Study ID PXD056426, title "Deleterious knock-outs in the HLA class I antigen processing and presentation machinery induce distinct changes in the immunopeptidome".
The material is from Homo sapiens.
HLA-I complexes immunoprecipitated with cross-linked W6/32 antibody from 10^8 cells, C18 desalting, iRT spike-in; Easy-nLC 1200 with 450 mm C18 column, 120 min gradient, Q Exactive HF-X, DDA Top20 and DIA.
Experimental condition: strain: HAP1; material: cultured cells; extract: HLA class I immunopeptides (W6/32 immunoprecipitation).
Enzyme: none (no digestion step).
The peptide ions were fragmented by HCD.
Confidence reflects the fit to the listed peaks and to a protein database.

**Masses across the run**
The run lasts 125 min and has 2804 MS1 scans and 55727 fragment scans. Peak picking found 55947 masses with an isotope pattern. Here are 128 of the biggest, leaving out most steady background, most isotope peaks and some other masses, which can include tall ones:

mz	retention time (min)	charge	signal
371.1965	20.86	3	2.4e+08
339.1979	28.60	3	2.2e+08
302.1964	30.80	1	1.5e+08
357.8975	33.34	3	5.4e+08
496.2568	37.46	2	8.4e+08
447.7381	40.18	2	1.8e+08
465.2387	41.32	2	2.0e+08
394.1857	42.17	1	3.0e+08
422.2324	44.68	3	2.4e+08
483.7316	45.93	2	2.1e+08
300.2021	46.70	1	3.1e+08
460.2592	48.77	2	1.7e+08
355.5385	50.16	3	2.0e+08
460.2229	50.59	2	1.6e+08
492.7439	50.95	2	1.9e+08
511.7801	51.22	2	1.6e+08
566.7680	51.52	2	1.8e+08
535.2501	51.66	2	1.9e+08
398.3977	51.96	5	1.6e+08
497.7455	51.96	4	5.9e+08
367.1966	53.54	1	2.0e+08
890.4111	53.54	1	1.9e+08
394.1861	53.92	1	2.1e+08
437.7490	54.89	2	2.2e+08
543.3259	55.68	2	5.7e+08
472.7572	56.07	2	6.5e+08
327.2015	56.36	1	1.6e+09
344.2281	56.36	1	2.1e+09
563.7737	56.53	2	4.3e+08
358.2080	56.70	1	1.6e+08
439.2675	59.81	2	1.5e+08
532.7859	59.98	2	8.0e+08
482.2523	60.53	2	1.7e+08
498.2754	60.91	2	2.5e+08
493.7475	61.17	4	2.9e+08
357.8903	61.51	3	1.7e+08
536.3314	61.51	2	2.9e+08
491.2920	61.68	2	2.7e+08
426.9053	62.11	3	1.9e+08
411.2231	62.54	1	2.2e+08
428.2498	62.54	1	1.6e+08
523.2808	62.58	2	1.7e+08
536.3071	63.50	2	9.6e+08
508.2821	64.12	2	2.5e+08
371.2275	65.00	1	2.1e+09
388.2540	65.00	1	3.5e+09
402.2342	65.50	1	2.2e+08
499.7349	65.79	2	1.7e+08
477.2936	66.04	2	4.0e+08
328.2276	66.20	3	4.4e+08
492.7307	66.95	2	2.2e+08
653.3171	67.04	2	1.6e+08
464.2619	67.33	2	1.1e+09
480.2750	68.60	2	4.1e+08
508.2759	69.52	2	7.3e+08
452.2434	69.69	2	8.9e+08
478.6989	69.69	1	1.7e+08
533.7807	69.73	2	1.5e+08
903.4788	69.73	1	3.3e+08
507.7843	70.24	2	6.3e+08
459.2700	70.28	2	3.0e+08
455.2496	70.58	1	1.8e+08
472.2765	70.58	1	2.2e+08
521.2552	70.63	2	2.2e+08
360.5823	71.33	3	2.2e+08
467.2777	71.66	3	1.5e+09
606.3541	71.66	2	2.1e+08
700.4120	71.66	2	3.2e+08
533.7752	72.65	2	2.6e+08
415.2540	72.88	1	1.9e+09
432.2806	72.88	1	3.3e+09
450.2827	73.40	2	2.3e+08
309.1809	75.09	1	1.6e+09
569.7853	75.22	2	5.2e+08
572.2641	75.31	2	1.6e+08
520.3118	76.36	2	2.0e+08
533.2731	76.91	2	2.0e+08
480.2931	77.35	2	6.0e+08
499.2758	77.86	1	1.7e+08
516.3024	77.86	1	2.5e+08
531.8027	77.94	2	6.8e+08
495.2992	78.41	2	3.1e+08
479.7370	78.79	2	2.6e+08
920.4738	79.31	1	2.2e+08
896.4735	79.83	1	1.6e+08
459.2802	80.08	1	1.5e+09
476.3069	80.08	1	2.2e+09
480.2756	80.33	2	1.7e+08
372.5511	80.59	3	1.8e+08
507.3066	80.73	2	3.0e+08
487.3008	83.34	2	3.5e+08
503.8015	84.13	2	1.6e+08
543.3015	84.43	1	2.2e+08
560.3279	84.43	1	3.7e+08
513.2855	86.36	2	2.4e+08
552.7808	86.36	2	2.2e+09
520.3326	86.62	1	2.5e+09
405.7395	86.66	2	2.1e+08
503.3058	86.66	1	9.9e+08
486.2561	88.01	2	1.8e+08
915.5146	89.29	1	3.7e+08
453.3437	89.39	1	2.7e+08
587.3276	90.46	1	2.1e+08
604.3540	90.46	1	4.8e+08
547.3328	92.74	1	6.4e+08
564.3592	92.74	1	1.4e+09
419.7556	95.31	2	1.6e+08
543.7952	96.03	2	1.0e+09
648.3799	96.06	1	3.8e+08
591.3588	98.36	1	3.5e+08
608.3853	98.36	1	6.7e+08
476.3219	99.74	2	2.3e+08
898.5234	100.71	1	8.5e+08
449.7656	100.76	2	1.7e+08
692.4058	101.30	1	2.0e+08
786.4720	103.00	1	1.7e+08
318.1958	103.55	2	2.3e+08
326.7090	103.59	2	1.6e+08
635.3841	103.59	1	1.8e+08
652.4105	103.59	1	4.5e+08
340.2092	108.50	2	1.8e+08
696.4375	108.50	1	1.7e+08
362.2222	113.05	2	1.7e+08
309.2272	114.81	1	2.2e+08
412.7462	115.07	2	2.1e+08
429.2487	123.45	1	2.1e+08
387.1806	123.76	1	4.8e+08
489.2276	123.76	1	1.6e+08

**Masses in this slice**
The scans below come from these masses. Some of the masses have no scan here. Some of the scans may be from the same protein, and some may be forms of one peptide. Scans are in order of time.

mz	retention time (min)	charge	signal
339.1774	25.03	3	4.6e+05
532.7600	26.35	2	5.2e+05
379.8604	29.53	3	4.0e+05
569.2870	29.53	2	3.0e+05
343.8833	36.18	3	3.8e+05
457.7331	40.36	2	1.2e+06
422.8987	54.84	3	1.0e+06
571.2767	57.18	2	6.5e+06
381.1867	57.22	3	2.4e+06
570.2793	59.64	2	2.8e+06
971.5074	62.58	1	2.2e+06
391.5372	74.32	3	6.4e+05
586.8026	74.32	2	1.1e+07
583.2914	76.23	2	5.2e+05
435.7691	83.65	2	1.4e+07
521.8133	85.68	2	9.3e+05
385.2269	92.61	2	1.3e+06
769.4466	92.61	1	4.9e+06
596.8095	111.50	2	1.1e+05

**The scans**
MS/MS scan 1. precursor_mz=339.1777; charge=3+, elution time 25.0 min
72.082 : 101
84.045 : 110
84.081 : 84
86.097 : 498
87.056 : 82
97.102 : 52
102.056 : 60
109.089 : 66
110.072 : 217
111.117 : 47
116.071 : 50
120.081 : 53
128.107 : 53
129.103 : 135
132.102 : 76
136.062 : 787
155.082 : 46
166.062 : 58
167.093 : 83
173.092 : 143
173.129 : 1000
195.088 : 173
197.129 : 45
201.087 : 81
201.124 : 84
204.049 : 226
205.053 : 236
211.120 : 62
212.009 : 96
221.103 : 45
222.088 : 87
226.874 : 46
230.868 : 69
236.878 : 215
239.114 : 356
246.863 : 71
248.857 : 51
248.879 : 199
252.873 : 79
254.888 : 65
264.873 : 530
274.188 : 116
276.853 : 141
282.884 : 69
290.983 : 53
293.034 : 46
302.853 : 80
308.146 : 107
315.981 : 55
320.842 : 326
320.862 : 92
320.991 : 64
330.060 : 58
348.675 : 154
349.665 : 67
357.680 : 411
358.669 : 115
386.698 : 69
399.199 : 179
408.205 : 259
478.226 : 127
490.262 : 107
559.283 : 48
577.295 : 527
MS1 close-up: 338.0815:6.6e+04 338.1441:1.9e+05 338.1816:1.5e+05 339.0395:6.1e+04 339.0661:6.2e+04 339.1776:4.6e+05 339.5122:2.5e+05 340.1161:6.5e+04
Leading candidate: SLTHSTDRV (99%)
What each peak is:
72.082 : 101 Imm-V
84.045 : 110 ?
84.081 : 84 ?
86.097 : 498 Imm-L/I
87.056 : 82 ?
97.102 : 52 ?
102.056 : 60 ?
109.089 : 66 ?
110.072 : 217 Imm-H
111.117 : 47 ?
116.071 : 50 ?
120.081 : 53 ?
128.107 : 53 ?
129.103 : 135 ?
132.102 : 76 ?
136.062 : 787 ?
155.082 : 46 ?
166.062 : 58 ?
167.093 : 83 ?
173.092 : 143 ?
173.129 : 1000 a2
195.088 : 173 ?
197.129 : 45 ?
201.087 : 81 ?
201.124 : 84 b2
204.049 : 226 ?
205.053 : 236 ?
211.120 : 62 ?
212.009 : 96 ?
221.103 : 45 ?
222.088 : 87 ?
226.874 : 46 ?
230.868 : 69 ?
236.878 : 215 ?
239.114 : 356 ?
246.863 : 71 ?
248.857 : 51 ?
248.879 : 199 ?
252.873 : 79 ?
254.888 : 65 ?
264.873 : 530 ?
274.188 : 116 y2
276.853 : 141 ?
282.884 : 69 ?
290.983 : 53 ?
293.034 : 46 ?
302.853 : 80 ?
308.146 : 107 ?
315.981 : 55 ?
320.842 : 326 ?
320.862 : 92 ?
320.991 : 64 ?
330.060 : 58 ?
348.675 : 154 y6-H2O 2+
349.665 : 67 ?
357.680 : 411 y6 2+
358.669 : 115 ?
386.698 : 69 ?
399.199 : 179 y7-H2O 2+
408.205 : 259 y7 2+
478.226 : 127 ?
490.262 : 107 y4
559.283 : 48 y5-H2O
577.295 : 527 y5

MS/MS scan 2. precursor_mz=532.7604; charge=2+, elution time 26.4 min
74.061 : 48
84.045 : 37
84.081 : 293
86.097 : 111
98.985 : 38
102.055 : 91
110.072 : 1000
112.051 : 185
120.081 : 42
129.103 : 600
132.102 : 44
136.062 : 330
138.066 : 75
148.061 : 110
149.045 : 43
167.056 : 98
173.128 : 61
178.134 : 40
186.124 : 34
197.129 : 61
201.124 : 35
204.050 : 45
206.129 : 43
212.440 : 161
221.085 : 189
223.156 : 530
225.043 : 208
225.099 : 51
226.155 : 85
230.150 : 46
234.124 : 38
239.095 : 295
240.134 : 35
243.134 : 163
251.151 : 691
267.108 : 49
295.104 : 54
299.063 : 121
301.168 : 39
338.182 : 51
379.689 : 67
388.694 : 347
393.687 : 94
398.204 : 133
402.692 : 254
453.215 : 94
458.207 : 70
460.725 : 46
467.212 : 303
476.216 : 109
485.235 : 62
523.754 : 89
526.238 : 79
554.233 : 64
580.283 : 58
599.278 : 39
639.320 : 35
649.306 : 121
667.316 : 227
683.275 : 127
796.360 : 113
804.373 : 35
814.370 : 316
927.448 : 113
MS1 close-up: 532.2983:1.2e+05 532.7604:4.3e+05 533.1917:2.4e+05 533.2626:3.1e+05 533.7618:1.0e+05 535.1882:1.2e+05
Leading candidate: HLSQNSHEL (99%)
What each peak is:
74.061 : 48 ?
84.045 : 37 Imm-E-H2O
84.081 : 293 ?
86.097 : 111 Imm-L/I
98.985 : 38 ?
102.055 : 91 Imm-E
110.072 : 1000 Imm-H
112.051 : 185 ?
120.081 : 42 ?
129.103 : 600 ?
132.102 : 44 y1
136.062 : 330 ?
138.066 : 75 ?
148.061 : 110 ?
149.045 : 43 ?
167.056 : 98 ?
173.128 : 61 int LS-CO
178.134 : 40 ?
186.124 : 34 ?
197.129 : 61 ?
201.124 : 35 int LS
204.050 : 45 ?
206.129 : 43 ?
212.440 : 161 ?
221.085 : 189 ?
223.156 : 530 a2
225.043 : 208 ?
225.099 : 51 int SH
226.155 : 85 ?
230.150 : 46 ?
234.124 : 38 ?
239.095 : 295 ?
240.134 : 35 ?
243.134 : 163 y2-H2O
251.151 : 691 b2
267.108 : 49 int HE
295.104 : 54 ?
299.063 : 121 ?
301.168 : 39 ?
338.182 : 51 b3
379.689 : 67 ?
388.694 : 347 ?
393.687 : 94 b7-H2O 2+
398.204 : 133 y3
402.692 : 254 b7 2+
453.215 : 94 ?
458.207 : 70 b8-H2O 2+
460.725 : 46 ?
467.212 : 303 b8 2+
476.216 : 109 ?
485.235 : 62 y4
523.754 : 89 parent-H2O 2+
526.238 : 79 ?
554.233 : 64 ?
580.283 : 58 b5
599.278 : 39 y5
639.320 : 35 a6
649.306 : 121 b6-H2O
667.316 : 227 b6
683.275 : 127 ?
796.360 : 113 y7-H2O
804.373 : 35 b7
814.370 : 316 y7
927.448 : 113 y8

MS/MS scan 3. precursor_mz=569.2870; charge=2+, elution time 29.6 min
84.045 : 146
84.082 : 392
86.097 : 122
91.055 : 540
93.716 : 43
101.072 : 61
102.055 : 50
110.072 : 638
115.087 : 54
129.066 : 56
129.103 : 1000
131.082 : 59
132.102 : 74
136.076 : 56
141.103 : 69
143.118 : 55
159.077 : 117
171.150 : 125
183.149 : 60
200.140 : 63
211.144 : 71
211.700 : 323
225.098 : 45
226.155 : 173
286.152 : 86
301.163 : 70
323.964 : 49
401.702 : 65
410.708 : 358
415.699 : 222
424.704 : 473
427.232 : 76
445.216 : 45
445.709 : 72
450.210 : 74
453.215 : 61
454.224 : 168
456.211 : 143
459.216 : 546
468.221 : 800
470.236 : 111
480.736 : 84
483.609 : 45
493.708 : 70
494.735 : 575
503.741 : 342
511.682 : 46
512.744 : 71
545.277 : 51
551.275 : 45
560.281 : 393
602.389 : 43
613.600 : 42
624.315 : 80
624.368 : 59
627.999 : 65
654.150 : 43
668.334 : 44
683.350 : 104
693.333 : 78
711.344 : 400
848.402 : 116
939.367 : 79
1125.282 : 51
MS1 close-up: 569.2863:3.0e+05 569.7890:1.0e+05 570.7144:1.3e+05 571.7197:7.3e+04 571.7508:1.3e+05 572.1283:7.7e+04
Leading candidate: REPSPGSHSAL (99%)
What each peak is:
84.045 : 146 Imm-E-H2O
84.082 : 392 ?
86.097 : 122 Imm-L/I
91.055 : 540 ?
93.716 : 43 ?
101.072 : 61 ?
102.055 : 50 Imm-E
110.072 : 638 Imm-H
115.087 : 54 ?
129.066 : 56 ?
129.103 : 1000 ?
131.082 : 59 int SA-CO
132.102 : 74 y1
136.076 : 56 ?
141.103 : 69 ?
143.118 : 55 ?
159.077 : 117 int SA
171.150 : 125 ?
183.149 : 60 ?
200.140 : 63 ?
211.144 : 71 ?
211.700 : 323 ?
225.098 : 45 int SH
226.155 : 173 ?
286.152 : 86 b2
301.163 : 70 ?
323.964 : 49 ?
401.702 : 65 ?
410.708 : 358 ?
415.699 : 222 b8-H2O 2+
424.704 : 473 b8 2+
427.232 : 76 y4
445.216 : 45 ?
445.709 : 72 ?
450.210 : 74 ?
453.215 : 61 b4-NH3
454.224 : 168 ?
456.211 : 143 ?
459.216 : 546 b9-H2O 2+
468.221 : 800 b9 2+
470.236 : 111 b4
480.736 : 84 ?
483.609 : 45 ?
493.708 : 70 ?
494.735 : 575 b10-H2O 2+
503.741 : 342 b10 2+
511.682 : 46 ?
512.744 : 71 ?
545.277 : 51 ?
551.275 : 45 ?
560.281 : 393 parent-H2O 2+
602.389 : 43 ?
613.600 : 42 ?
624.315 : 80 b6
624.368 : 59 ?
627.999 : 65 ?
654.150 : 43 ?
668.334 : 44 y7
683.350 : 104 a7
693.333 : 78 b7-H2O
711.344 : 400 b7
848.402 : 116 b8
939.367 : 79 ?
1125.282 : 51 ?

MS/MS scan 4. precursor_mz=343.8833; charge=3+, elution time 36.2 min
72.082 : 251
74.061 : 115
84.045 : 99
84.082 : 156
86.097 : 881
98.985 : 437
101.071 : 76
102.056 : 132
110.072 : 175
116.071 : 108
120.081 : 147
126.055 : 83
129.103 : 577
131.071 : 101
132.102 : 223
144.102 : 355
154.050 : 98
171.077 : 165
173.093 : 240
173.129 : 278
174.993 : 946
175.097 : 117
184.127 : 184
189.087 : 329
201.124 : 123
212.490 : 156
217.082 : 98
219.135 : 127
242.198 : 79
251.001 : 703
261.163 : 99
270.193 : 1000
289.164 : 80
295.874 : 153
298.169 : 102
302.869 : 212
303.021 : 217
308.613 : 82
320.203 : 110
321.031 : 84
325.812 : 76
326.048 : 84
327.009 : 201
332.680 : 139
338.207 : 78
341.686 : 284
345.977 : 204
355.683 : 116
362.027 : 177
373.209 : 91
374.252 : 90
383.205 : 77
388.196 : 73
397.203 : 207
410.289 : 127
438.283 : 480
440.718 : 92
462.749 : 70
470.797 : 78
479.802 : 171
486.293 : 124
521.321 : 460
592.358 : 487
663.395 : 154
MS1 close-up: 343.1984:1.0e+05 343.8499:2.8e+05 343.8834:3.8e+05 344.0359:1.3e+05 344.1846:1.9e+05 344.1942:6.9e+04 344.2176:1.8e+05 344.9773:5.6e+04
Leading candidate: RLPAAFRKA (99%)
What each peak is:
72.082 : 251 ?
74.061 : 115 ?
84.045 : 99 ?
84.082 : 156 Imm-K-NH3
86.097 : 881 Imm-L/I
98.985 : 437 ?
101.071 : 76 ?
102.056 : 132 ?
110.072 : 175 ?
116.071 : 108 ?
120.081 : 147 Imm-F
126.055 : 83 ?
129.103 : 577 ?
131.071 : 101 ?
132.102 : 223 ?
144.102 : 355 ?
154.050 : 98 ?
171.077 : 165 ?
173.093 : 240 ?
173.129 : 278 ?
174.993 : 946 ?
175.097 : 117 ?
184.127 : 184 b3 2+
189.087 : 329 ?
201.124 : 123 y2-NH3
212.490 : 156 ?
217.082 : 98 ?
219.135 : 127 ?
242.198 : 79 a2
251.001 : 703 ?
261.163 : 99 y4 2+
270.193 : 1000 b2
289.164 : 80 ?
295.874 : 153 ?
298.169 : 102 ?
302.869 : 212 ?
303.021 : 217 ?
308.613 : 82 ?
320.203 : 110 ?
321.031 : 84 ?
325.812 : 76 ?
326.048 : 84 ?
327.009 : 201 ?
332.680 : 139 ?
338.207 : 78 parent-NH3 3+
341.686 : 284 ?
345.977 : 204 ?
355.683 : 116 ?
362.027 : 177 ?
373.209 : 91 ?
374.252 : 90 y3
383.205 : 77 ?
388.196 : 73 ?
397.203 : 207 ?
410.289 : 127 a4
438.283 : 480 b4
440.718 : 92 ?
462.749 : 70 ?
470.797 : 78 b8 2+
479.802 : 171 ?
486.293 : 124 ?
521.321 : 460 y4
592.358 : 487 y5
663.395 : 154 y6

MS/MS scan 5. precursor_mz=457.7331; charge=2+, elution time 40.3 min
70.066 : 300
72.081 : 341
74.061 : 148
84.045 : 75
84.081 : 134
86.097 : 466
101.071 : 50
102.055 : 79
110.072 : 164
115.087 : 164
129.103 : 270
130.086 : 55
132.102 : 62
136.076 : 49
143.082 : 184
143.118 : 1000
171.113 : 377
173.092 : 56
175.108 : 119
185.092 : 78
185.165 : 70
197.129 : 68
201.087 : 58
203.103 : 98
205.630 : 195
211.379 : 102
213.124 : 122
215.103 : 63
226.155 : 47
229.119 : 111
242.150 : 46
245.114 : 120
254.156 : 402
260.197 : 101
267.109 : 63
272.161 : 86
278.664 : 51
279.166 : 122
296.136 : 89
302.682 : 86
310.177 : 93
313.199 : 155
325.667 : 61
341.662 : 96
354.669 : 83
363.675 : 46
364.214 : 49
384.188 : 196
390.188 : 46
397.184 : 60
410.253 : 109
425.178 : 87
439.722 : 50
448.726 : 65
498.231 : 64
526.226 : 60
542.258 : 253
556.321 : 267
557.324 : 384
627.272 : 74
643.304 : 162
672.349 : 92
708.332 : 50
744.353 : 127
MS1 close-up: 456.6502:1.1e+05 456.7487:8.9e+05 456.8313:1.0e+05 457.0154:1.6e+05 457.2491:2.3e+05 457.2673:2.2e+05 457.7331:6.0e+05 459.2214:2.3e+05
Leading candidate: GLTTGTHEV (99%)
What each peak is:
70.066 : 300 ?
72.081 : 341 Imm-V
74.061 : 148 Imm-T
84.045 : 75 Imm-E-H2O
84.081 : 134 ?
86.097 : 466 Imm-L/I
101.071 : 50 ?
102.055 : 79 Imm-E
110.072 : 164 Imm-H
115.087 : 164 ?
129.103 : 270 ?
130.086 : 55 ?
132.102 : 62 ?
136.076 : 49 ?
143.082 : 184 ?
143.118 : 1000 a2
171.113 : 377 b2
173.092 : 56 ?
175.108 : 119 ?
185.092 : 78 ?
185.165 : 70 ?
197.129 : 68 ?
201.087 : 58 ?
203.103 : 98 ?
205.630 : 195 ?
211.379 : 102 ?
213.124 : 122 ?
215.103 : 63 ?
226.155 : 47 ?
229.119 : 111 y2-H2O
242.150 : 46 ?
245.114 : 120 ?
254.156 : 402 ?
260.197 : 101 ?
267.109 : 63 ?
272.161 : 86 b3
278.664 : 51 ?
279.166 : 122 ?
296.136 : 89 int GTH
302.682 : 86 ?
310.177 : 93 ?
313.199 : 155 ?
325.667 : 61 b7-H2O 2+
341.662 : 96 ?
354.669 : 83 ?
363.675 : 46 y7-H2O 2+
364.214 : 49 ?
384.188 : 196 y3
390.188 : 46 b8-H2O 2+
397.184 : 60 int TGTH
410.253 : 109 ?
425.178 : 87 int GTHE
439.722 : 50 ?
448.726 : 65 parent-H2O 2+
498.231 : 64 ?
526.226 : 60 ?
542.258 : 253 y5
556.321 : 267 ?
557.324 : 384 ?
627.272 : 74 ?
643.304 : 162 y6
672.349 : 92 ?
708.332 : 50 ?
744.353 : 127 y7

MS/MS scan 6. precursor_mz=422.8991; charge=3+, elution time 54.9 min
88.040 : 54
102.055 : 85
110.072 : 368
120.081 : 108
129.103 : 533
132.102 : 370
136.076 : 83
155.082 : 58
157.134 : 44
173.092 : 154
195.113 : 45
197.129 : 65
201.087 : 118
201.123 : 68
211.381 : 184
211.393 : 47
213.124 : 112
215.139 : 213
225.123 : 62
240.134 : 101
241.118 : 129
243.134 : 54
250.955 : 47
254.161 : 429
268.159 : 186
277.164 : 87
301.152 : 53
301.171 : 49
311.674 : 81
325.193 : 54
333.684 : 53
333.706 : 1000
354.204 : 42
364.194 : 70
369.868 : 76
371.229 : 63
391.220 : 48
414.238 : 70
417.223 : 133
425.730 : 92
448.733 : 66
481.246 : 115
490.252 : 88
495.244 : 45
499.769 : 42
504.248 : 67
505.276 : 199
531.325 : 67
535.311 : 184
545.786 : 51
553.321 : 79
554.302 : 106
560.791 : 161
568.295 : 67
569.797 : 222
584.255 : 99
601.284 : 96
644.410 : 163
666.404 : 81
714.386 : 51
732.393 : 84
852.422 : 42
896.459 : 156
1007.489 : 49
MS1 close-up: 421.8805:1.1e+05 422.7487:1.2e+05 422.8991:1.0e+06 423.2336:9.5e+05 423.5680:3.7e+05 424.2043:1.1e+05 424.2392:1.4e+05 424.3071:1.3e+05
Leading candidate: KELDDLRQHL (99%)
What each peak is:
88.040 : 54 Imm-D
102.055 : 85 Imm-E
110.072 : 368 Imm-H
120.081 : 108 ?
129.103 : 533 ?
132.102 : 370 y1
136.076 : 83 ?
155.082 : 58 ?
157.134 : 44 ?
173.092 : 154 ?
195.113 : 45 ?
197.129 : 65 ?
201.087 : 118 ?
201.123 : 68 ?
211.381 : 184 ?
211.393 : 47 ?
213.124 : 112 ?
215.139 : 213 int EL-CO
225.123 : 62 int EL-H2O
240.134 : 101 b2-H2O
241.118 : 129 b2-NH3
243.134 : 54 int EL
250.955 : 47 ?
254.161 : 429 ?
268.159 : 186 ?
277.164 : 87 y4 2+
301.152 : 53 ?
301.171 : 49 ?
311.674 : 81 ?
325.193 : 54 y5-NH3 2+
333.684 : 53 ?
333.706 : 1000 y5 2+
354.204 : 42 b3-NH3
364.194 : 70 ?
369.868 : 76 ?
371.229 : 63 b3
391.220 : 48 y6 2+
414.238 : 70 ?
417.223 : 133 parent-NH3 3+
425.730 : 92 ?
448.733 : 66 y7 2+
481.246 : 115 ?
490.252 : 88 ?
495.244 : 45 ?
499.769 : 42 b8 2+
504.248 : 67 ?
505.276 : 199 y8 2+
531.325 : 67 ?
535.311 : 184 y4-H2O
545.786 : 51 ?
553.321 : 79 y4
554.302 : 106 ?
560.791 : 161 y9-H2O 2+
568.295 : 67 b9 2+
569.797 : 222 y9 2+
584.255 : 99 b5-NH3
601.284 : 96 b5
644.410 : 163 ?
666.404 : 81 y5
714.386 : 51 ?
732.393 : 84 ?
852.422 : 42 ?
896.459 : 156 y7
1007.489 : 49 ?

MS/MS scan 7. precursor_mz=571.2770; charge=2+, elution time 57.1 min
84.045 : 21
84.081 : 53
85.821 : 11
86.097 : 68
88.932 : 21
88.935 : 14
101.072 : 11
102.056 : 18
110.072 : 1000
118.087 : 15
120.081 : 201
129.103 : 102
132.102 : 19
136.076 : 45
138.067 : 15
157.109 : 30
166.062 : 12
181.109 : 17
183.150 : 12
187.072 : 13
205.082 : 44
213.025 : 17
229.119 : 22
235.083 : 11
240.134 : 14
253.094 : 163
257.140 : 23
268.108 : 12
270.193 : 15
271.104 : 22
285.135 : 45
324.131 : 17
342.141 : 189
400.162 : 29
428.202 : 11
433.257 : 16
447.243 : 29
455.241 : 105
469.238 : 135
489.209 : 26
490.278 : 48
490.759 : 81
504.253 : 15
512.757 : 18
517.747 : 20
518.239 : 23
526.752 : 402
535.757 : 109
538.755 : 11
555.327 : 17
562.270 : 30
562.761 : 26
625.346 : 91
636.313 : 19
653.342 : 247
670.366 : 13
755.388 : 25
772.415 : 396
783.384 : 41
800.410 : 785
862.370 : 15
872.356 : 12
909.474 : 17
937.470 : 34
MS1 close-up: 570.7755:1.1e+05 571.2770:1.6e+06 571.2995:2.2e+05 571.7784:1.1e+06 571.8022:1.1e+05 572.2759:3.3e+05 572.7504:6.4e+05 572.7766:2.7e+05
Leading candidate: RLYGYFHDA (99%)
What each peak is:
84.045 : 21 ?
84.081 : 53 ?
85.821 : 11 ?
86.097 : 68 Imm-L/I
88.932 : 21 ?
88.935 : 14 ?
101.072 : 11 ?
102.056 : 18 ?
110.072 : 1000 Imm-H
118.087 : 15 ?
120.081 : 201 Imm-F
129.103 : 102 ?
132.102 : 19 ?
136.076 : 45 Imm-Y
138.067 : 15 ?
157.109 : 30 ?
166.062 : 12 ?
181.109 : 17 ?
183.150 : 12 ?
187.072 : 13 y2-H2O
205.082 : 44 y2
213.025 : 17 ?
229.119 : 22 ?
235.083 : 11 ?
240.134 : 14 ?
253.094 : 163 int HD
257.140 : 23 int FH-CO
268.108 : 12 ?
270.193 : 15 b2
271.104 : 22 ?
285.135 : 45 int FH
324.131 : 17 y3-H2O
342.141 : 189 y3
400.162 : 29 int FHD
428.202 : 11 ?
433.257 : 16 b3
447.243 : 29 ?
455.241 : 105 ?
469.238 : 135 b7 2+
489.209 : 26 y4
490.278 : 48 b4
490.759 : 81 ?
504.253 : 15 ?
512.757 : 18 ?
517.747 : 20 b8-H2O 2+
518.239 : 23 b8-NH3 2+
526.752 : 402 b8 2+
535.757 : 109 ?
538.755 : 11 ?
555.327 : 17 ?
562.270 : 30 parent-H2O 2+
562.761 : 26 parent-NH3 2+
625.346 : 91 a5
636.313 : 19 b5-NH3
653.342 : 247 b5
670.366 : 13 ?
755.388 : 25 ?
772.415 : 396 a6
783.384 : 41 b6-NH3
800.410 : 785 b6
862.370 : 15 ?
872.356 : 12 y7
909.474 : 17 a7
937.470 : 34 b7

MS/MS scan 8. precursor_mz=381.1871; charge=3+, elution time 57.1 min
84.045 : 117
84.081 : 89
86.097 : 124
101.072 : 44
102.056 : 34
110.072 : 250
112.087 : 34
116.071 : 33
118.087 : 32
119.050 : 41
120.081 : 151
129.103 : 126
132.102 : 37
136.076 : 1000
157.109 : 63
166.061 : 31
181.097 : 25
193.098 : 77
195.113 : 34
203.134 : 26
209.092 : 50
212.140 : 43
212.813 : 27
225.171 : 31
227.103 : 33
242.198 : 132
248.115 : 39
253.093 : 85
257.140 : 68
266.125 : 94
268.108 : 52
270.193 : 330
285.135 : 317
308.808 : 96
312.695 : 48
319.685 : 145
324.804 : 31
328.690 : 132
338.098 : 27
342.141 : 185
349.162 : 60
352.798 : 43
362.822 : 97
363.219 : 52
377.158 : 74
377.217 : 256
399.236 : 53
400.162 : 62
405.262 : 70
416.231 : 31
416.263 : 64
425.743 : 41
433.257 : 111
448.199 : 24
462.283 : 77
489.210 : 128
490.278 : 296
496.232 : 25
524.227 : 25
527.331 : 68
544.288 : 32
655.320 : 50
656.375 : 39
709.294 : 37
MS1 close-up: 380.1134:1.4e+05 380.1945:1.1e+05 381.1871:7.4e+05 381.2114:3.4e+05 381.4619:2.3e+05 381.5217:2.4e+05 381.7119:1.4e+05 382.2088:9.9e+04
Same neutral mass as scan 7, in a different charge state and at about the same time. Shared peaks include scan 7's b2, b3, b4, y3 and y4.
Leading candidate: RLYGYFHDA (99%)
What each peak is:
84.045 : 117 ?
84.081 : 89 ?
86.097 : 124 Imm-L/I
101.072 : 44 ?
102.056 : 34 ?
110.072 : 250 Imm-H
112.087 : 34 Imm-R-NH3
116.071 : 33 ?
118.087 : 32 ?
119.050 : 41 ?
120.081 : 151 Imm-F
129.103 : 126 ?
132.102 : 37 ?
136.076 : 1000 Imm-Y
157.109 : 63 ?
166.061 : 31 ?
181.097 : 25 ?
193.098 : 77 ?
195.113 : 34 ?
203.134 : 26 ?
209.092 : 50 ?
212.140 : 43 ?
212.813 : 27 ?
225.171 : 31 ?
227.103 : 33 ?
242.198 : 132 a2
248.115 : 39 ?
253.093 : 85 int HD
257.140 : 68 int FH-CO
266.125 : 94 ?
268.108 : 52 ?
270.193 : 330 b2
285.135 : 317 int FH
308.808 : 96 ?
312.695 : 48 ?
319.685 : 145 ?
324.804 : 31 ?
328.690 : 132 ?
338.098 : 27 ?
342.141 : 185 y3
349.162 : 60 ?
352.798 : 43 ?
362.822 : 97 ?
363.219 : 52 ?
377.158 : 74 ?
377.217 : 256 ?
399.236 : 53 ?
400.162 : 62 int FHD
405.262 : 70 a3
416.231 : 31 b3-NH3
416.263 : 64 ?
425.743 : 41 ?
433.257 : 111 b3
448.199 : 24 int YFH
462.283 : 77 a4
489.210 : 128 y4
490.278 : 296 b4
496.232 : 25 ?
524.227 : 25 ?
527.331 : 68 ?
544.288 : 32 ?
655.320 : 50 ?
656.375 : 39 ?
709.294 : 37 y6

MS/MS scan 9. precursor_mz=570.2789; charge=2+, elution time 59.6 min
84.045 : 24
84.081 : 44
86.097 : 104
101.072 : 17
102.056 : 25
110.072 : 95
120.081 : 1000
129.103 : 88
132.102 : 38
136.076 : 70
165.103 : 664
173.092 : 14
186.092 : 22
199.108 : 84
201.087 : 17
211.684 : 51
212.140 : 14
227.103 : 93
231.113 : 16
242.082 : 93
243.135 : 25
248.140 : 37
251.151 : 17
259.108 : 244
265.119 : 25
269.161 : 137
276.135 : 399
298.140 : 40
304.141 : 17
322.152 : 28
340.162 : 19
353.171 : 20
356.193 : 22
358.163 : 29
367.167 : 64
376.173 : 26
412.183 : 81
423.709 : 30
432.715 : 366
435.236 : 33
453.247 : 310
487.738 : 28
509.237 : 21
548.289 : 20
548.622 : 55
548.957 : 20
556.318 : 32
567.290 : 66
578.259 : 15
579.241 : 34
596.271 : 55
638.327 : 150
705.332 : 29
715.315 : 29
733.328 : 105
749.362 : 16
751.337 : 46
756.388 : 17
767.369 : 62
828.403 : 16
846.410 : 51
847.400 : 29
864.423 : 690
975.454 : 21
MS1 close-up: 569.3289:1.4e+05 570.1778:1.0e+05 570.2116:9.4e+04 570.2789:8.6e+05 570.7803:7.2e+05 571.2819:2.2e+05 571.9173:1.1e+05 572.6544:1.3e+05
Leading candidate: FQPEANPSHL (99%)
What each peak is:
84.045 : 24 Imm-E-H2O
84.081 : 44 ?
86.097 : 104 Imm-L/I
101.072 : 17 Imm-Q
102.056 : 25 Imm-E
110.072 : 95 Imm-H
120.081 : 1000 Imm-F
129.103 : 88 ?
132.102 : 38 y1
136.076 : 70 ?
165.103 : 664 ?
173.092 : 14 int EA-CO
186.092 : 22 ?
199.108 : 84 int PE-CO
201.087 : 17 int EA
211.684 : 51 ?
212.140 : 14 ?
227.103 : 93 int PE
231.113 : 16 ?
242.082 : 93 ?
243.135 : 25 ?
248.140 : 37 a2
251.151 : 17 y2-H2O
259.108 : 244 b2-NH3
265.119 : 25 ?
269.161 : 137 y2
276.135 : 399 b2
298.140 : 40 int PEA
304.141 : 17 int PSH-H2O
322.152 : 28 int PSH
340.162 : 19 ?
353.171 : 20 ?
356.193 : 22 y3
358.163 : 29 ?
367.167 : 64 ?
376.173 : 26 ?
412.183 : 81 int PEAN
423.709 : 30 y8-H2O 2+
432.715 : 366 y8 2+
435.236 : 33 y4-H2O
453.247 : 310 y4
487.738 : 28 y9-H2O 2+
509.237 : 21 int PEANP
548.289 : 20 ?
548.622 : 55 ?
548.957 : 20 ?
556.318 : 32 ?
567.290 : 66 y5
578.259 : 15 ?
579.241 : 34 ?
596.271 : 55 int PEANPS
638.327 : 150 y6
705.332 : 29 ?
715.315 : 29 ?
733.328 : 105 ?
749.362 : 16 y7-H2O
751.337 : 46 ?
756.388 : 17 ?
767.369 : 62 y7
828.403 : 16 ?
846.410 : 51 y8-H2O
847.400 : 29 y8-NH3
864.423 : 690 y8
975.454 : 21 y9-NH3

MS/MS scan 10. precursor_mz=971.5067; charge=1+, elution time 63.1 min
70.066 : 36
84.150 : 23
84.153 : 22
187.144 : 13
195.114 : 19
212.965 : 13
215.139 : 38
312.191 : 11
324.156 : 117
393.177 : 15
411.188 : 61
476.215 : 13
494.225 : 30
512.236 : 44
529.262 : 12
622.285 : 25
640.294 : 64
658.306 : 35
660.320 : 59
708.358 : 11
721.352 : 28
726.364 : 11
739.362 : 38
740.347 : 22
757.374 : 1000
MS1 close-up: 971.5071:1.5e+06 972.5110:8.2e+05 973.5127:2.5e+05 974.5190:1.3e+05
Leading candidate: TLPPESTQV (90%)
What each peak is:
70.066 : 36 Imm-P
84.150 : 23 ?
84.153 : 22 ?
187.144 : 13 a2
195.114 : 19 int PP
212.965 : 13 ?
215.139 : 38 b2
312.191 : 11 b3
324.156 : 117 int PPE
393.177 : 15 ?
411.188 : 61 int PPES
476.215 : 13 ?
494.225 : 30 ?
512.236 : 44 int PPEST
529.262 : 12 ?
622.285 : 25 ?
640.294 : 64 int PPESTQ
658.306 : 35 ?
660.320 : 59 y6
708.358 : 11 b7-H2O
721.352 : 28 ?
726.364 : 11 b7
739.362 : 38 y7-H2O
740.347 : 22 y7-NH3
757.374 : 1000 y7

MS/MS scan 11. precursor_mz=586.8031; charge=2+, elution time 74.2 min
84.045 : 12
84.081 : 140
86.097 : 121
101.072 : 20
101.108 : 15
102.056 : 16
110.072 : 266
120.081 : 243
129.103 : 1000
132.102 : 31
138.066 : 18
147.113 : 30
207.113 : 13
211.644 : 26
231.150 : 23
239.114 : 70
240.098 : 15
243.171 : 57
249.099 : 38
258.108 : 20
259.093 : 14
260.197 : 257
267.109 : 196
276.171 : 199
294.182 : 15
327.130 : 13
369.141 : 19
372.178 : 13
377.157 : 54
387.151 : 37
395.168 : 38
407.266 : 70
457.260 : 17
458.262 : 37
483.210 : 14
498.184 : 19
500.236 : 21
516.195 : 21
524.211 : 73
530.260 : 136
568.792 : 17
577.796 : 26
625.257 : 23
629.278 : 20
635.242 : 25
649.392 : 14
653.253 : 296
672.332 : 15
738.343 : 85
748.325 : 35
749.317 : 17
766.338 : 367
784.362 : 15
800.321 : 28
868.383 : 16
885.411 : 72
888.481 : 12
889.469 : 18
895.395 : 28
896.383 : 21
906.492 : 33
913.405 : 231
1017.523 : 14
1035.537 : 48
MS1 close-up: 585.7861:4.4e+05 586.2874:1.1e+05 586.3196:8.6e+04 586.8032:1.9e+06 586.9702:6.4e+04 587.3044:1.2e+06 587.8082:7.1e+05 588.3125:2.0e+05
Leading candidate: HEQEEIFKL (99%)
What each peak is:
84.045 : 12 Imm-E-H2O
84.081 : 140 Imm-K-NH3
86.097 : 121 Imm-L/I
101.072 : 20 Imm-Q
101.108 : 15 Imm-K
102.056 : 16 Imm-E
110.072 : 266 Imm-H
120.081 : 243 Imm-F
129.103 : 1000 ?
132.102 : 31 y1
138.066 : 18 ?
147.113 : 30 ?
207.113 : 13 ?
211.644 : 26 ?
231.150 : 23 ?
239.114 : 70 a2
240.098 : 15 int EQ-H2O
243.171 : 57 y2-NH3
249.099 : 38 b2-H2O
258.108 : 20 int EQ
259.093 : 14 int EE
260.197 : 257 y2
267.109 : 196 b2
276.171 : 199 int FK
294.182 : 15 ?
327.130 : 13 b5 2+
369.141 : 19 int EQE-H2O
372.178 : 13 int EEI
377.157 : 54 b3-H2O
387.151 : 37 int EQE
395.168 : 38 b3
407.266 : 70 y3
457.260 : 17 ?
458.262 : 37 ?
483.210 : 14 ?
498.184 : 19 ?
500.236 : 21 int QEEI
516.195 : 21 int EQEE
524.211 : 73 b4
530.260 : 136 ?
568.792 : 17 ?
577.796 : 26 parent-H2O 2+
625.257 : 23 a5
629.278 : 20 ?
635.242 : 25 b5-H2O
649.392 : 14 y5
653.253 : 296 b5
672.332 : 15 ?
738.343 : 85 a6
748.325 : 35 b6-H2O
749.317 : 17 b6-NH3
766.338 : 367 b6
784.362 : 15 ?
800.321 : 28 ?
868.383 : 16 ?
885.411 : 72 a7
888.481 : 12 y7-H2O
889.469 : 18 y7-NH3
895.395 : 28 b7-H2O
896.383 : 21 b7-NH3
906.492 : 33 y7
913.405 : 231 b7
1017.523 : 14 y8-H2O
1035.537 : 48 y8

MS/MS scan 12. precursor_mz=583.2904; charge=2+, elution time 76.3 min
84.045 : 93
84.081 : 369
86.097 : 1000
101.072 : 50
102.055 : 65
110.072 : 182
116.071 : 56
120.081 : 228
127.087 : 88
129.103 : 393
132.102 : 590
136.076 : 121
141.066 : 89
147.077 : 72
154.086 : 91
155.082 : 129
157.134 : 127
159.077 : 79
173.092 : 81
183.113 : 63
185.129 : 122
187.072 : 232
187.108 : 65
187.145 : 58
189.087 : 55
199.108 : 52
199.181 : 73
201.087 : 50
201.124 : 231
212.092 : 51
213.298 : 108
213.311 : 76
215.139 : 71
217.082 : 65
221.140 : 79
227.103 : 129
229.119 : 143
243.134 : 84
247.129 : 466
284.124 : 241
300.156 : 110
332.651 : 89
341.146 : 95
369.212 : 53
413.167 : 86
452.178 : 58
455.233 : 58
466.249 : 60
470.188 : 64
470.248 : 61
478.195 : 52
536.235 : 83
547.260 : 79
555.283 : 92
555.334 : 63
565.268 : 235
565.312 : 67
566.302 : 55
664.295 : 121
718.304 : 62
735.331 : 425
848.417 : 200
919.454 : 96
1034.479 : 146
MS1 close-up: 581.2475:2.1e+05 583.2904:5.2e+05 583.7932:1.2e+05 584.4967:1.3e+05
Leading candidate: KEYDQALADL (99%)
What each peak is:
84.045 : 93 Imm-E-H2O
84.081 : 369 Imm-K-NH3
86.097 : 1000 Imm-L/I
101.072 : 50 Imm-Q
102.055 : 65 Imm-E
110.072 : 182 ?
116.071 : 56 ?
120.081 : 228 ?
127.087 : 88 ?
129.103 : 393 ?
132.102 : 590 y1
136.076 : 121 Imm-Y
141.066 : 89 ?
147.077 : 72 ?
154.086 : 91 ?
155.082 : 129 ?
157.134 : 127 int AL-CO
159.077 : 79 int AD-CO
173.092 : 81 ?
183.113 : 63 ?
185.129 : 122 int AL
187.072 : 232 int AD
187.108 : 65 ?
187.145 : 58 ?
189.087 : 55 ?
199.108 : 52 ?
199.181 : 73 ?
201.087 : 50 ?
201.124 : 231 ?
212.092 : 51 ?
213.298 : 108 ?
213.311 : 76 ?
215.139 : 71 ?
217.082 : 65 ?
221.140 : 79 ?
227.103 : 129 ?
229.119 : 143 y2-H2O
243.134 : 84 ?
247.129 : 466 y2
284.124 : 241 ?
300.156 : 110 y3-H2O
332.651 : 89 b5 2+
341.146 : 95 ?
369.212 : 53 ?
413.167 : 86 ?
452.178 : 58 ?
455.233 : 58 ?
466.249 : 60 ?
470.188 : 64 ?
470.248 : 61 ?
478.195 : 52 int YDQA
536.235 : 83 b4
547.260 : 79 ?
555.283 : 92 ?
555.334 : 63 ?
565.268 : 235 ?
565.312 : 67 ?
566.302 : 55 ?
664.295 : 121 b5
718.304 : 62 b6-NH3
735.331 : 425 b6
848.417 : 200 b7
919.454 : 96 b8
1034.479 : 146 b9

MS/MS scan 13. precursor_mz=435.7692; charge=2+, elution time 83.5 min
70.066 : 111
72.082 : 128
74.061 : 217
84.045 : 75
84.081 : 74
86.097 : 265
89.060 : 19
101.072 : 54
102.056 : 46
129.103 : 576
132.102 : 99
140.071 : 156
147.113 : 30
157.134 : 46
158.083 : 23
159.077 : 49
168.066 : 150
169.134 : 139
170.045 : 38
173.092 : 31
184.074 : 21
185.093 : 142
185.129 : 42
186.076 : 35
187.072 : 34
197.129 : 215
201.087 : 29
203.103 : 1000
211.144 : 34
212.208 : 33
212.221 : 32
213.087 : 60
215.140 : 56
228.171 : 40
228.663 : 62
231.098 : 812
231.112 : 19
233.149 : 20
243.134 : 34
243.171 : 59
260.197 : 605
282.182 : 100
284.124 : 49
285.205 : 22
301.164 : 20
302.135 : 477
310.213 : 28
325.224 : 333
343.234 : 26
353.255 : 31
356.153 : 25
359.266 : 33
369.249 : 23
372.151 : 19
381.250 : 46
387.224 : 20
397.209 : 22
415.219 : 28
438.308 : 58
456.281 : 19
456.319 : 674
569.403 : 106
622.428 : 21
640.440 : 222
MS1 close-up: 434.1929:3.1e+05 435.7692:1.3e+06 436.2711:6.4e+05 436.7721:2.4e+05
Leading candidate: TEALPVKL (99%)
What each peak is:
70.066 : 111 Imm-P
72.082 : 128 Imm-V
74.061 : 217 a1
84.045 : 75 Imm-E-H2O
84.081 : 74 Imm-K-NH3
86.097 : 265 Imm-L/I
89.060 : 19 ?
101.072 : 54 ?
102.056 : 46 Imm-E
129.103 : 576 ?
132.102 : 99 y1
140.071 : 156 ?
147.113 : 30 ?
157.134 : 46 int AL-CO
158.083 : 23 ?
159.077 : 49 ?
168.066 : 150 ?
169.134 : 139 int PV-CO
170.045 : 38 ?
173.092 : 31 int EA-CO
184.074 : 21 ?
185.093 : 142 ?
185.129 : 42 int AL
186.076 : 35 ?
187.072 : 34 ?
197.129 : 215 int PV
201.087 : 29 int EA
203.103 : 1000 a2
211.144 : 34 int LP
212.208 : 33 ?
212.221 : 32 ?
213.087 : 60 b2-H2O
215.140 : 56 ?
228.171 : 40 int VK
228.663 : 62 y4 2+
231.098 : 812 b2
231.112 : 19 ?
233.149 : 20 ?
243.134 : 34 ?
243.171 : 59 y2-NH3
260.197 : 605 y2
282.182 : 100 int ALP
284.124 : 49 b3-H2O
285.205 : 22 y5 2+
301.164 : 20 ?
302.135 : 477 b3
310.213 : 28 int LPV
325.224 : 333 int PVK
343.234 : 26 ?
353.255 : 31 ?
356.153 : 25 ?
359.266 : 33 y3
369.249 : 23 ?
372.151 : 19 ?
381.250 : 46 int ALPV
387.224 : 20 a4
397.209 : 22 b4-H2O
415.219 : 28 b4
438.308 : 58 y4-H2O
456.281 : 19 ?
456.319 : 674 y4
569.403 : 106 y5
622.428 : 21 ?
640.440 : 222 y6

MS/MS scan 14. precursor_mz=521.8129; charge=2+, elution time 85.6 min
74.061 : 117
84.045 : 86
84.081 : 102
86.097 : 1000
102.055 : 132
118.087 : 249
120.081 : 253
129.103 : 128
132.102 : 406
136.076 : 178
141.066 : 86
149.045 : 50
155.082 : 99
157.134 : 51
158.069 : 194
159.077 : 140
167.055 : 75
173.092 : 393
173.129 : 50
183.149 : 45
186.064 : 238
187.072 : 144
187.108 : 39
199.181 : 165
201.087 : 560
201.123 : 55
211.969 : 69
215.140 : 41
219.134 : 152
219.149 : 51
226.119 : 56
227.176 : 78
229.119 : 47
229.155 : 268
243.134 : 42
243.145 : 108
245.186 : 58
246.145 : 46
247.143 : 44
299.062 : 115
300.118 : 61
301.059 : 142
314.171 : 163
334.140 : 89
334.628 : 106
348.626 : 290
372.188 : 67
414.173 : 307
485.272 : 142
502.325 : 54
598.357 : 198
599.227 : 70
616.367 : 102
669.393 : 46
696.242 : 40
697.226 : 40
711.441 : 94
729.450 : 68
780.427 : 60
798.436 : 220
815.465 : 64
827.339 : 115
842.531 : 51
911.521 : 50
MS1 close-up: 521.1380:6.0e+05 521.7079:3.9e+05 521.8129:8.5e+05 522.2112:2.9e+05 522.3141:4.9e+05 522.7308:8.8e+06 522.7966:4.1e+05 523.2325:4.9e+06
Leading candidate: AELLNKEIL (99%)
What each peak is:
74.061 : 117 ?
84.045 : 86 Imm-E-H2O
84.081 : 102 Imm-K-NH3
86.097 : 1000 Imm-L/I
102.055 : 132 Imm-E
118.087 : 249 ?
120.081 : 253 ?
129.103 : 128 ?
132.102 : 406 y1
136.076 : 178 ?
141.066 : 86 ?
149.045 : 50 ?
155.082 : 99 ?
157.134 : 51 ?
158.069 : 194 ?
159.077 : 140 ?
167.055 : 75 ?
173.092 : 393 a2
173.129 : 50 ?
183.149 : 45 ?
186.064 : 238 ?
187.072 : 144 ?
187.108 : 39 ?
199.181 : 165 ?
201.087 : 560 b2
201.123 : 55 ?
211.969 : 69 ?
215.140 : 41 ?
219.134 : 152 ?
219.149 : 51 ?
226.119 : 56 ?
227.176 : 78 y2-H2O
229.119 : 47 ?
229.155 : 268 ?
243.134 : 42 ?
243.145 : 108 ?
245.186 : 58 y2
246.145 : 46 ?
247.143 : 44 ?
299.062 : 115 ?
300.118 : 61 ?
301.059 : 142 ?
314.171 : 163 b3
334.140 : 89 ?
334.628 : 106 ?
348.626 : 290 ?
372.188 : 67 int NKE
414.173 : 307 ?
485.272 : 142 int LNKE
502.325 : 54 y4
598.357 : 198 y5-H2O
599.227 : 70 ?
616.367 : 102 y5
669.393 : 46 b6
696.242 : 40 ?
697.226 : 40 ?
711.441 : 94 y6-H2O
729.450 : 68 y6
780.427 : 60 b7-H2O
798.436 : 220 b7
815.465 : 64 ?
827.339 : 115 ?
842.531 : 51 y7
911.521 : 50 b8

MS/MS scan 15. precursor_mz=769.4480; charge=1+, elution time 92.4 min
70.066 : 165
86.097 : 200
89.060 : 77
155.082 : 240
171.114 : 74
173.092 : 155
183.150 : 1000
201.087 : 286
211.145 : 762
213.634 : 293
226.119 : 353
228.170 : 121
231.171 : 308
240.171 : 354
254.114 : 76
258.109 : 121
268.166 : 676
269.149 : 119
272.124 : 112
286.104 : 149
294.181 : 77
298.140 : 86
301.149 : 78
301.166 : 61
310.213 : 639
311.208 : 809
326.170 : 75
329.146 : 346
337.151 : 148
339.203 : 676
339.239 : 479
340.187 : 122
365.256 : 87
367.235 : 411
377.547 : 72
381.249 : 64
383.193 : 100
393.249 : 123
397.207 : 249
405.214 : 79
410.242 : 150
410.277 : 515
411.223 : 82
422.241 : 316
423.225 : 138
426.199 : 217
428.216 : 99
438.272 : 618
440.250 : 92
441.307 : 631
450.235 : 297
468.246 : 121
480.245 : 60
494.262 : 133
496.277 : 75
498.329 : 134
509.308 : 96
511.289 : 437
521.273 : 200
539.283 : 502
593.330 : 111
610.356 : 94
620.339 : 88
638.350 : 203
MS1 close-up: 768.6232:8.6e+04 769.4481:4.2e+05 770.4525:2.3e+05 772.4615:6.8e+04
Leading candidate: AEAGPIVI (98%)
What each peak is:
70.066 : 165 Imm-P
86.097 : 200 Imm-L/I
89.060 : 77 ?
155.082 : 240 ?
171.114 : 74 ?
173.092 : 155 a2
183.150 : 1000 ?
201.087 : 286 b2
211.145 : 762 ?
213.634 : 293 ?
226.119 : 353 int AGP
228.170 : 121 ?
231.171 : 308 y2
240.171 : 354 ?
254.114 : 76 ?
258.109 : 121 int EAG
268.166 : 676 int GPI
269.149 : 119 ?
272.124 : 112 b3
286.104 : 149 ?
294.181 : 77 ?
298.140 : 86 ?
301.149 : 78 a4
301.166 : 61 ?
310.213 : 639 int PIV
311.208 : 809 ?
326.170 : 75 ?
329.146 : 346 b4
337.151 : 148 ?
339.203 : 676 int AGPI
339.239 : 479 ?
340.187 : 122 ?
365.256 : 87 ?
367.235 : 411 int GPIV
377.547 : 72 ?
381.249 : 64 ?
383.193 : 100 ?
393.249 : 123 ?
397.207 : 249 ?
405.214 : 79 ?
410.242 : 150 ?
410.277 : 515 ?
411.223 : 82 ?
422.241 : 316 ?
423.225 : 138 ?
426.199 : 217 b5
428.216 : 99 ?
438.272 : 618 ?
440.250 : 92 ?
441.307 : 631 y4
450.235 : 297 ?
468.246 : 121 ?
480.245 : 60 ?
494.262 : 133 ?
496.277 : 75 ?
498.329 : 134 y5
509.308 : 96 ?
511.289 : 437 a6
521.273 : 200 b6-H2O
539.283 : 502 b6
593.330 : 111 ?
610.356 : 94 a7
620.339 : 88 b7-H2O
638.350 : 203 b7

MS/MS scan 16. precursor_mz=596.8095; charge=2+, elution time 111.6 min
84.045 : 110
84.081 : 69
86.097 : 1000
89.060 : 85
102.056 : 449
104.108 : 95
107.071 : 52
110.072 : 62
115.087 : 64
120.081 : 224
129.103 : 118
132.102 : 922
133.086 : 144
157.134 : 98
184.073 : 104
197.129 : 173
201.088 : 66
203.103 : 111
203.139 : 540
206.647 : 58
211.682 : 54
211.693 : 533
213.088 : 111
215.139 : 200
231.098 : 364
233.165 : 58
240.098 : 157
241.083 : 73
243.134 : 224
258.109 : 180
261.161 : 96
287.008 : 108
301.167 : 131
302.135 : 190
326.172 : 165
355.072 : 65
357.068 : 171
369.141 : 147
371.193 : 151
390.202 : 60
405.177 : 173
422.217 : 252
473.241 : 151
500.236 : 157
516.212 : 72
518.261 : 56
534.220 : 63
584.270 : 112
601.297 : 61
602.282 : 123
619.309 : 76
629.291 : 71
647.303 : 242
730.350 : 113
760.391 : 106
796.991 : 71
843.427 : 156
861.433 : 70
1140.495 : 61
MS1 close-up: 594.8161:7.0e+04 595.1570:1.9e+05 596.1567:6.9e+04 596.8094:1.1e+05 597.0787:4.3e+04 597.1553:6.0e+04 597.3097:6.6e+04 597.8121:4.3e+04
Leading candidate: IEQEFLTEAL (99%)
What each peak is:
84.045 : 110 Imm-E-H2O
84.081 : 69 ?
86.097 : 1000 Imm-L/I
89.060 : 85 ?
102.056 : 449 Imm-E
104.108 : 95 ?
107.071 : 52 ?
110.072 : 62 ?
115.087 : 64 ?
120.081 : 224 Imm-F
129.103 : 118 ?
132.102 : 922 y1
133.086 : 144 ?
157.134 : 98 ?
184.073 : 104 ?
197.129 : 173 ?
201.088 : 66 int EA
203.103 : 111 int TE-CO
203.139 : 540 y2
206.647 : 58 ?
211.682 : 54 ?
211.693 : 533 ?
213.088 : 111 int TE-H2O
215.139 : 200 a2
231.098 : 364 int TE
233.165 : 58 int FL-CO
240.098 : 157 int EQ-H2O
241.083 : 73 ?
243.134 : 224 b2
258.109 : 180 int EQ
261.161 : 96 int FL
287.008 : 108 ?
301.167 : 131 ?
302.135 : 190 int TEA
326.172 : 165 ?
355.072 : 65 ?
357.068 : 171 ?
369.141 : 147 ?
371.193 : 151 b3
390.202 : 60 int EFL
405.177 : 173 int QEF
422.217 : 252 ?
473.241 : 151 ?
500.236 : 157 b4
516.212 : 72 ?
518.261 : 56 int QEFL
534.220 : 63 int EQEF
584.270 : 112 ?
601.297 : 61 ?
602.282 : 123 ?
619.309 : 76 a5
629.291 : 71 b5-H2O
647.303 : 242 b5
730.350 : 113 ?
760.391 : 106 b6
796.991 : 71 ?
843.427 : 156 b7-H2O
861.433 : 70 b7
1140.495 : 61 ?

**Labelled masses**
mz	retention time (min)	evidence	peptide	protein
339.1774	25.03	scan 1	SLTHSTDRV	PALLD
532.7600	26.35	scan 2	HLSQNSHEL	ASAP3
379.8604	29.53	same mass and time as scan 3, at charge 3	REPSPGSHSAL	CEP72
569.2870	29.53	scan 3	REPSPGSHSAL	CEP72
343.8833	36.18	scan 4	RLPAAFRKA	TEDC2
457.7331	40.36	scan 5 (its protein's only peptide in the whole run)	GLTTGTHEV	NAV3 (rests on one peptide)
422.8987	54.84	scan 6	KELDDLRQHL	CEP72
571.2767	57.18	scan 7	RLYGYFHDA	AURKA
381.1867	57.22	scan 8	RLYGYFHDA	AURKA
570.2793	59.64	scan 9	FQPEANPSHL	PALLD
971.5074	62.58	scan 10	TLPPESTQV	DHPS
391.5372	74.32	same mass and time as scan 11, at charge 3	HEQEEIFKL	TLK2 (or a close relative)
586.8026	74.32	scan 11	HEQEEIFKL	TLK2 (or a close relative)
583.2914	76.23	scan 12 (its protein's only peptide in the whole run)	KEYDQALADL	PPID (rests on one peptide)
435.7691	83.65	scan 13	TEALPVKL	RRM2
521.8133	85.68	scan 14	AELLNKEIL	LZTFL1
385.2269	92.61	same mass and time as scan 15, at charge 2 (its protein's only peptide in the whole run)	AEAGPIVI	DCTN6 (rests on one peptide)
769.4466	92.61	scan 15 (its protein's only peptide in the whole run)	AEAGPIVI	DCTN6 (rests on one peptide)
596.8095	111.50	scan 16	IEQEFLTEAL	RRM2 (or a close relative)

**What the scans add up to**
- Scans 1 and 9: 2 peptides of Palladin (PALLD, Q8WX93). These scans cover residues 1273-1281 and 1362-1371 of its 1383 residues.
- Scans 3 and 6: 2 peptides of Centrosomal protein of 72 kDa (CEP72, Q9P209). These scans cover residues 401-411 and 511-520 of its 647 residues.
- Scans 13 and 16: 2 peptides of Ribonucleoside-diphosphate reductase subunit M2 (RRM2, P31350). These scans cover residues 299-312 of its 389 residues. 1 of the peptides could also come from a close relative.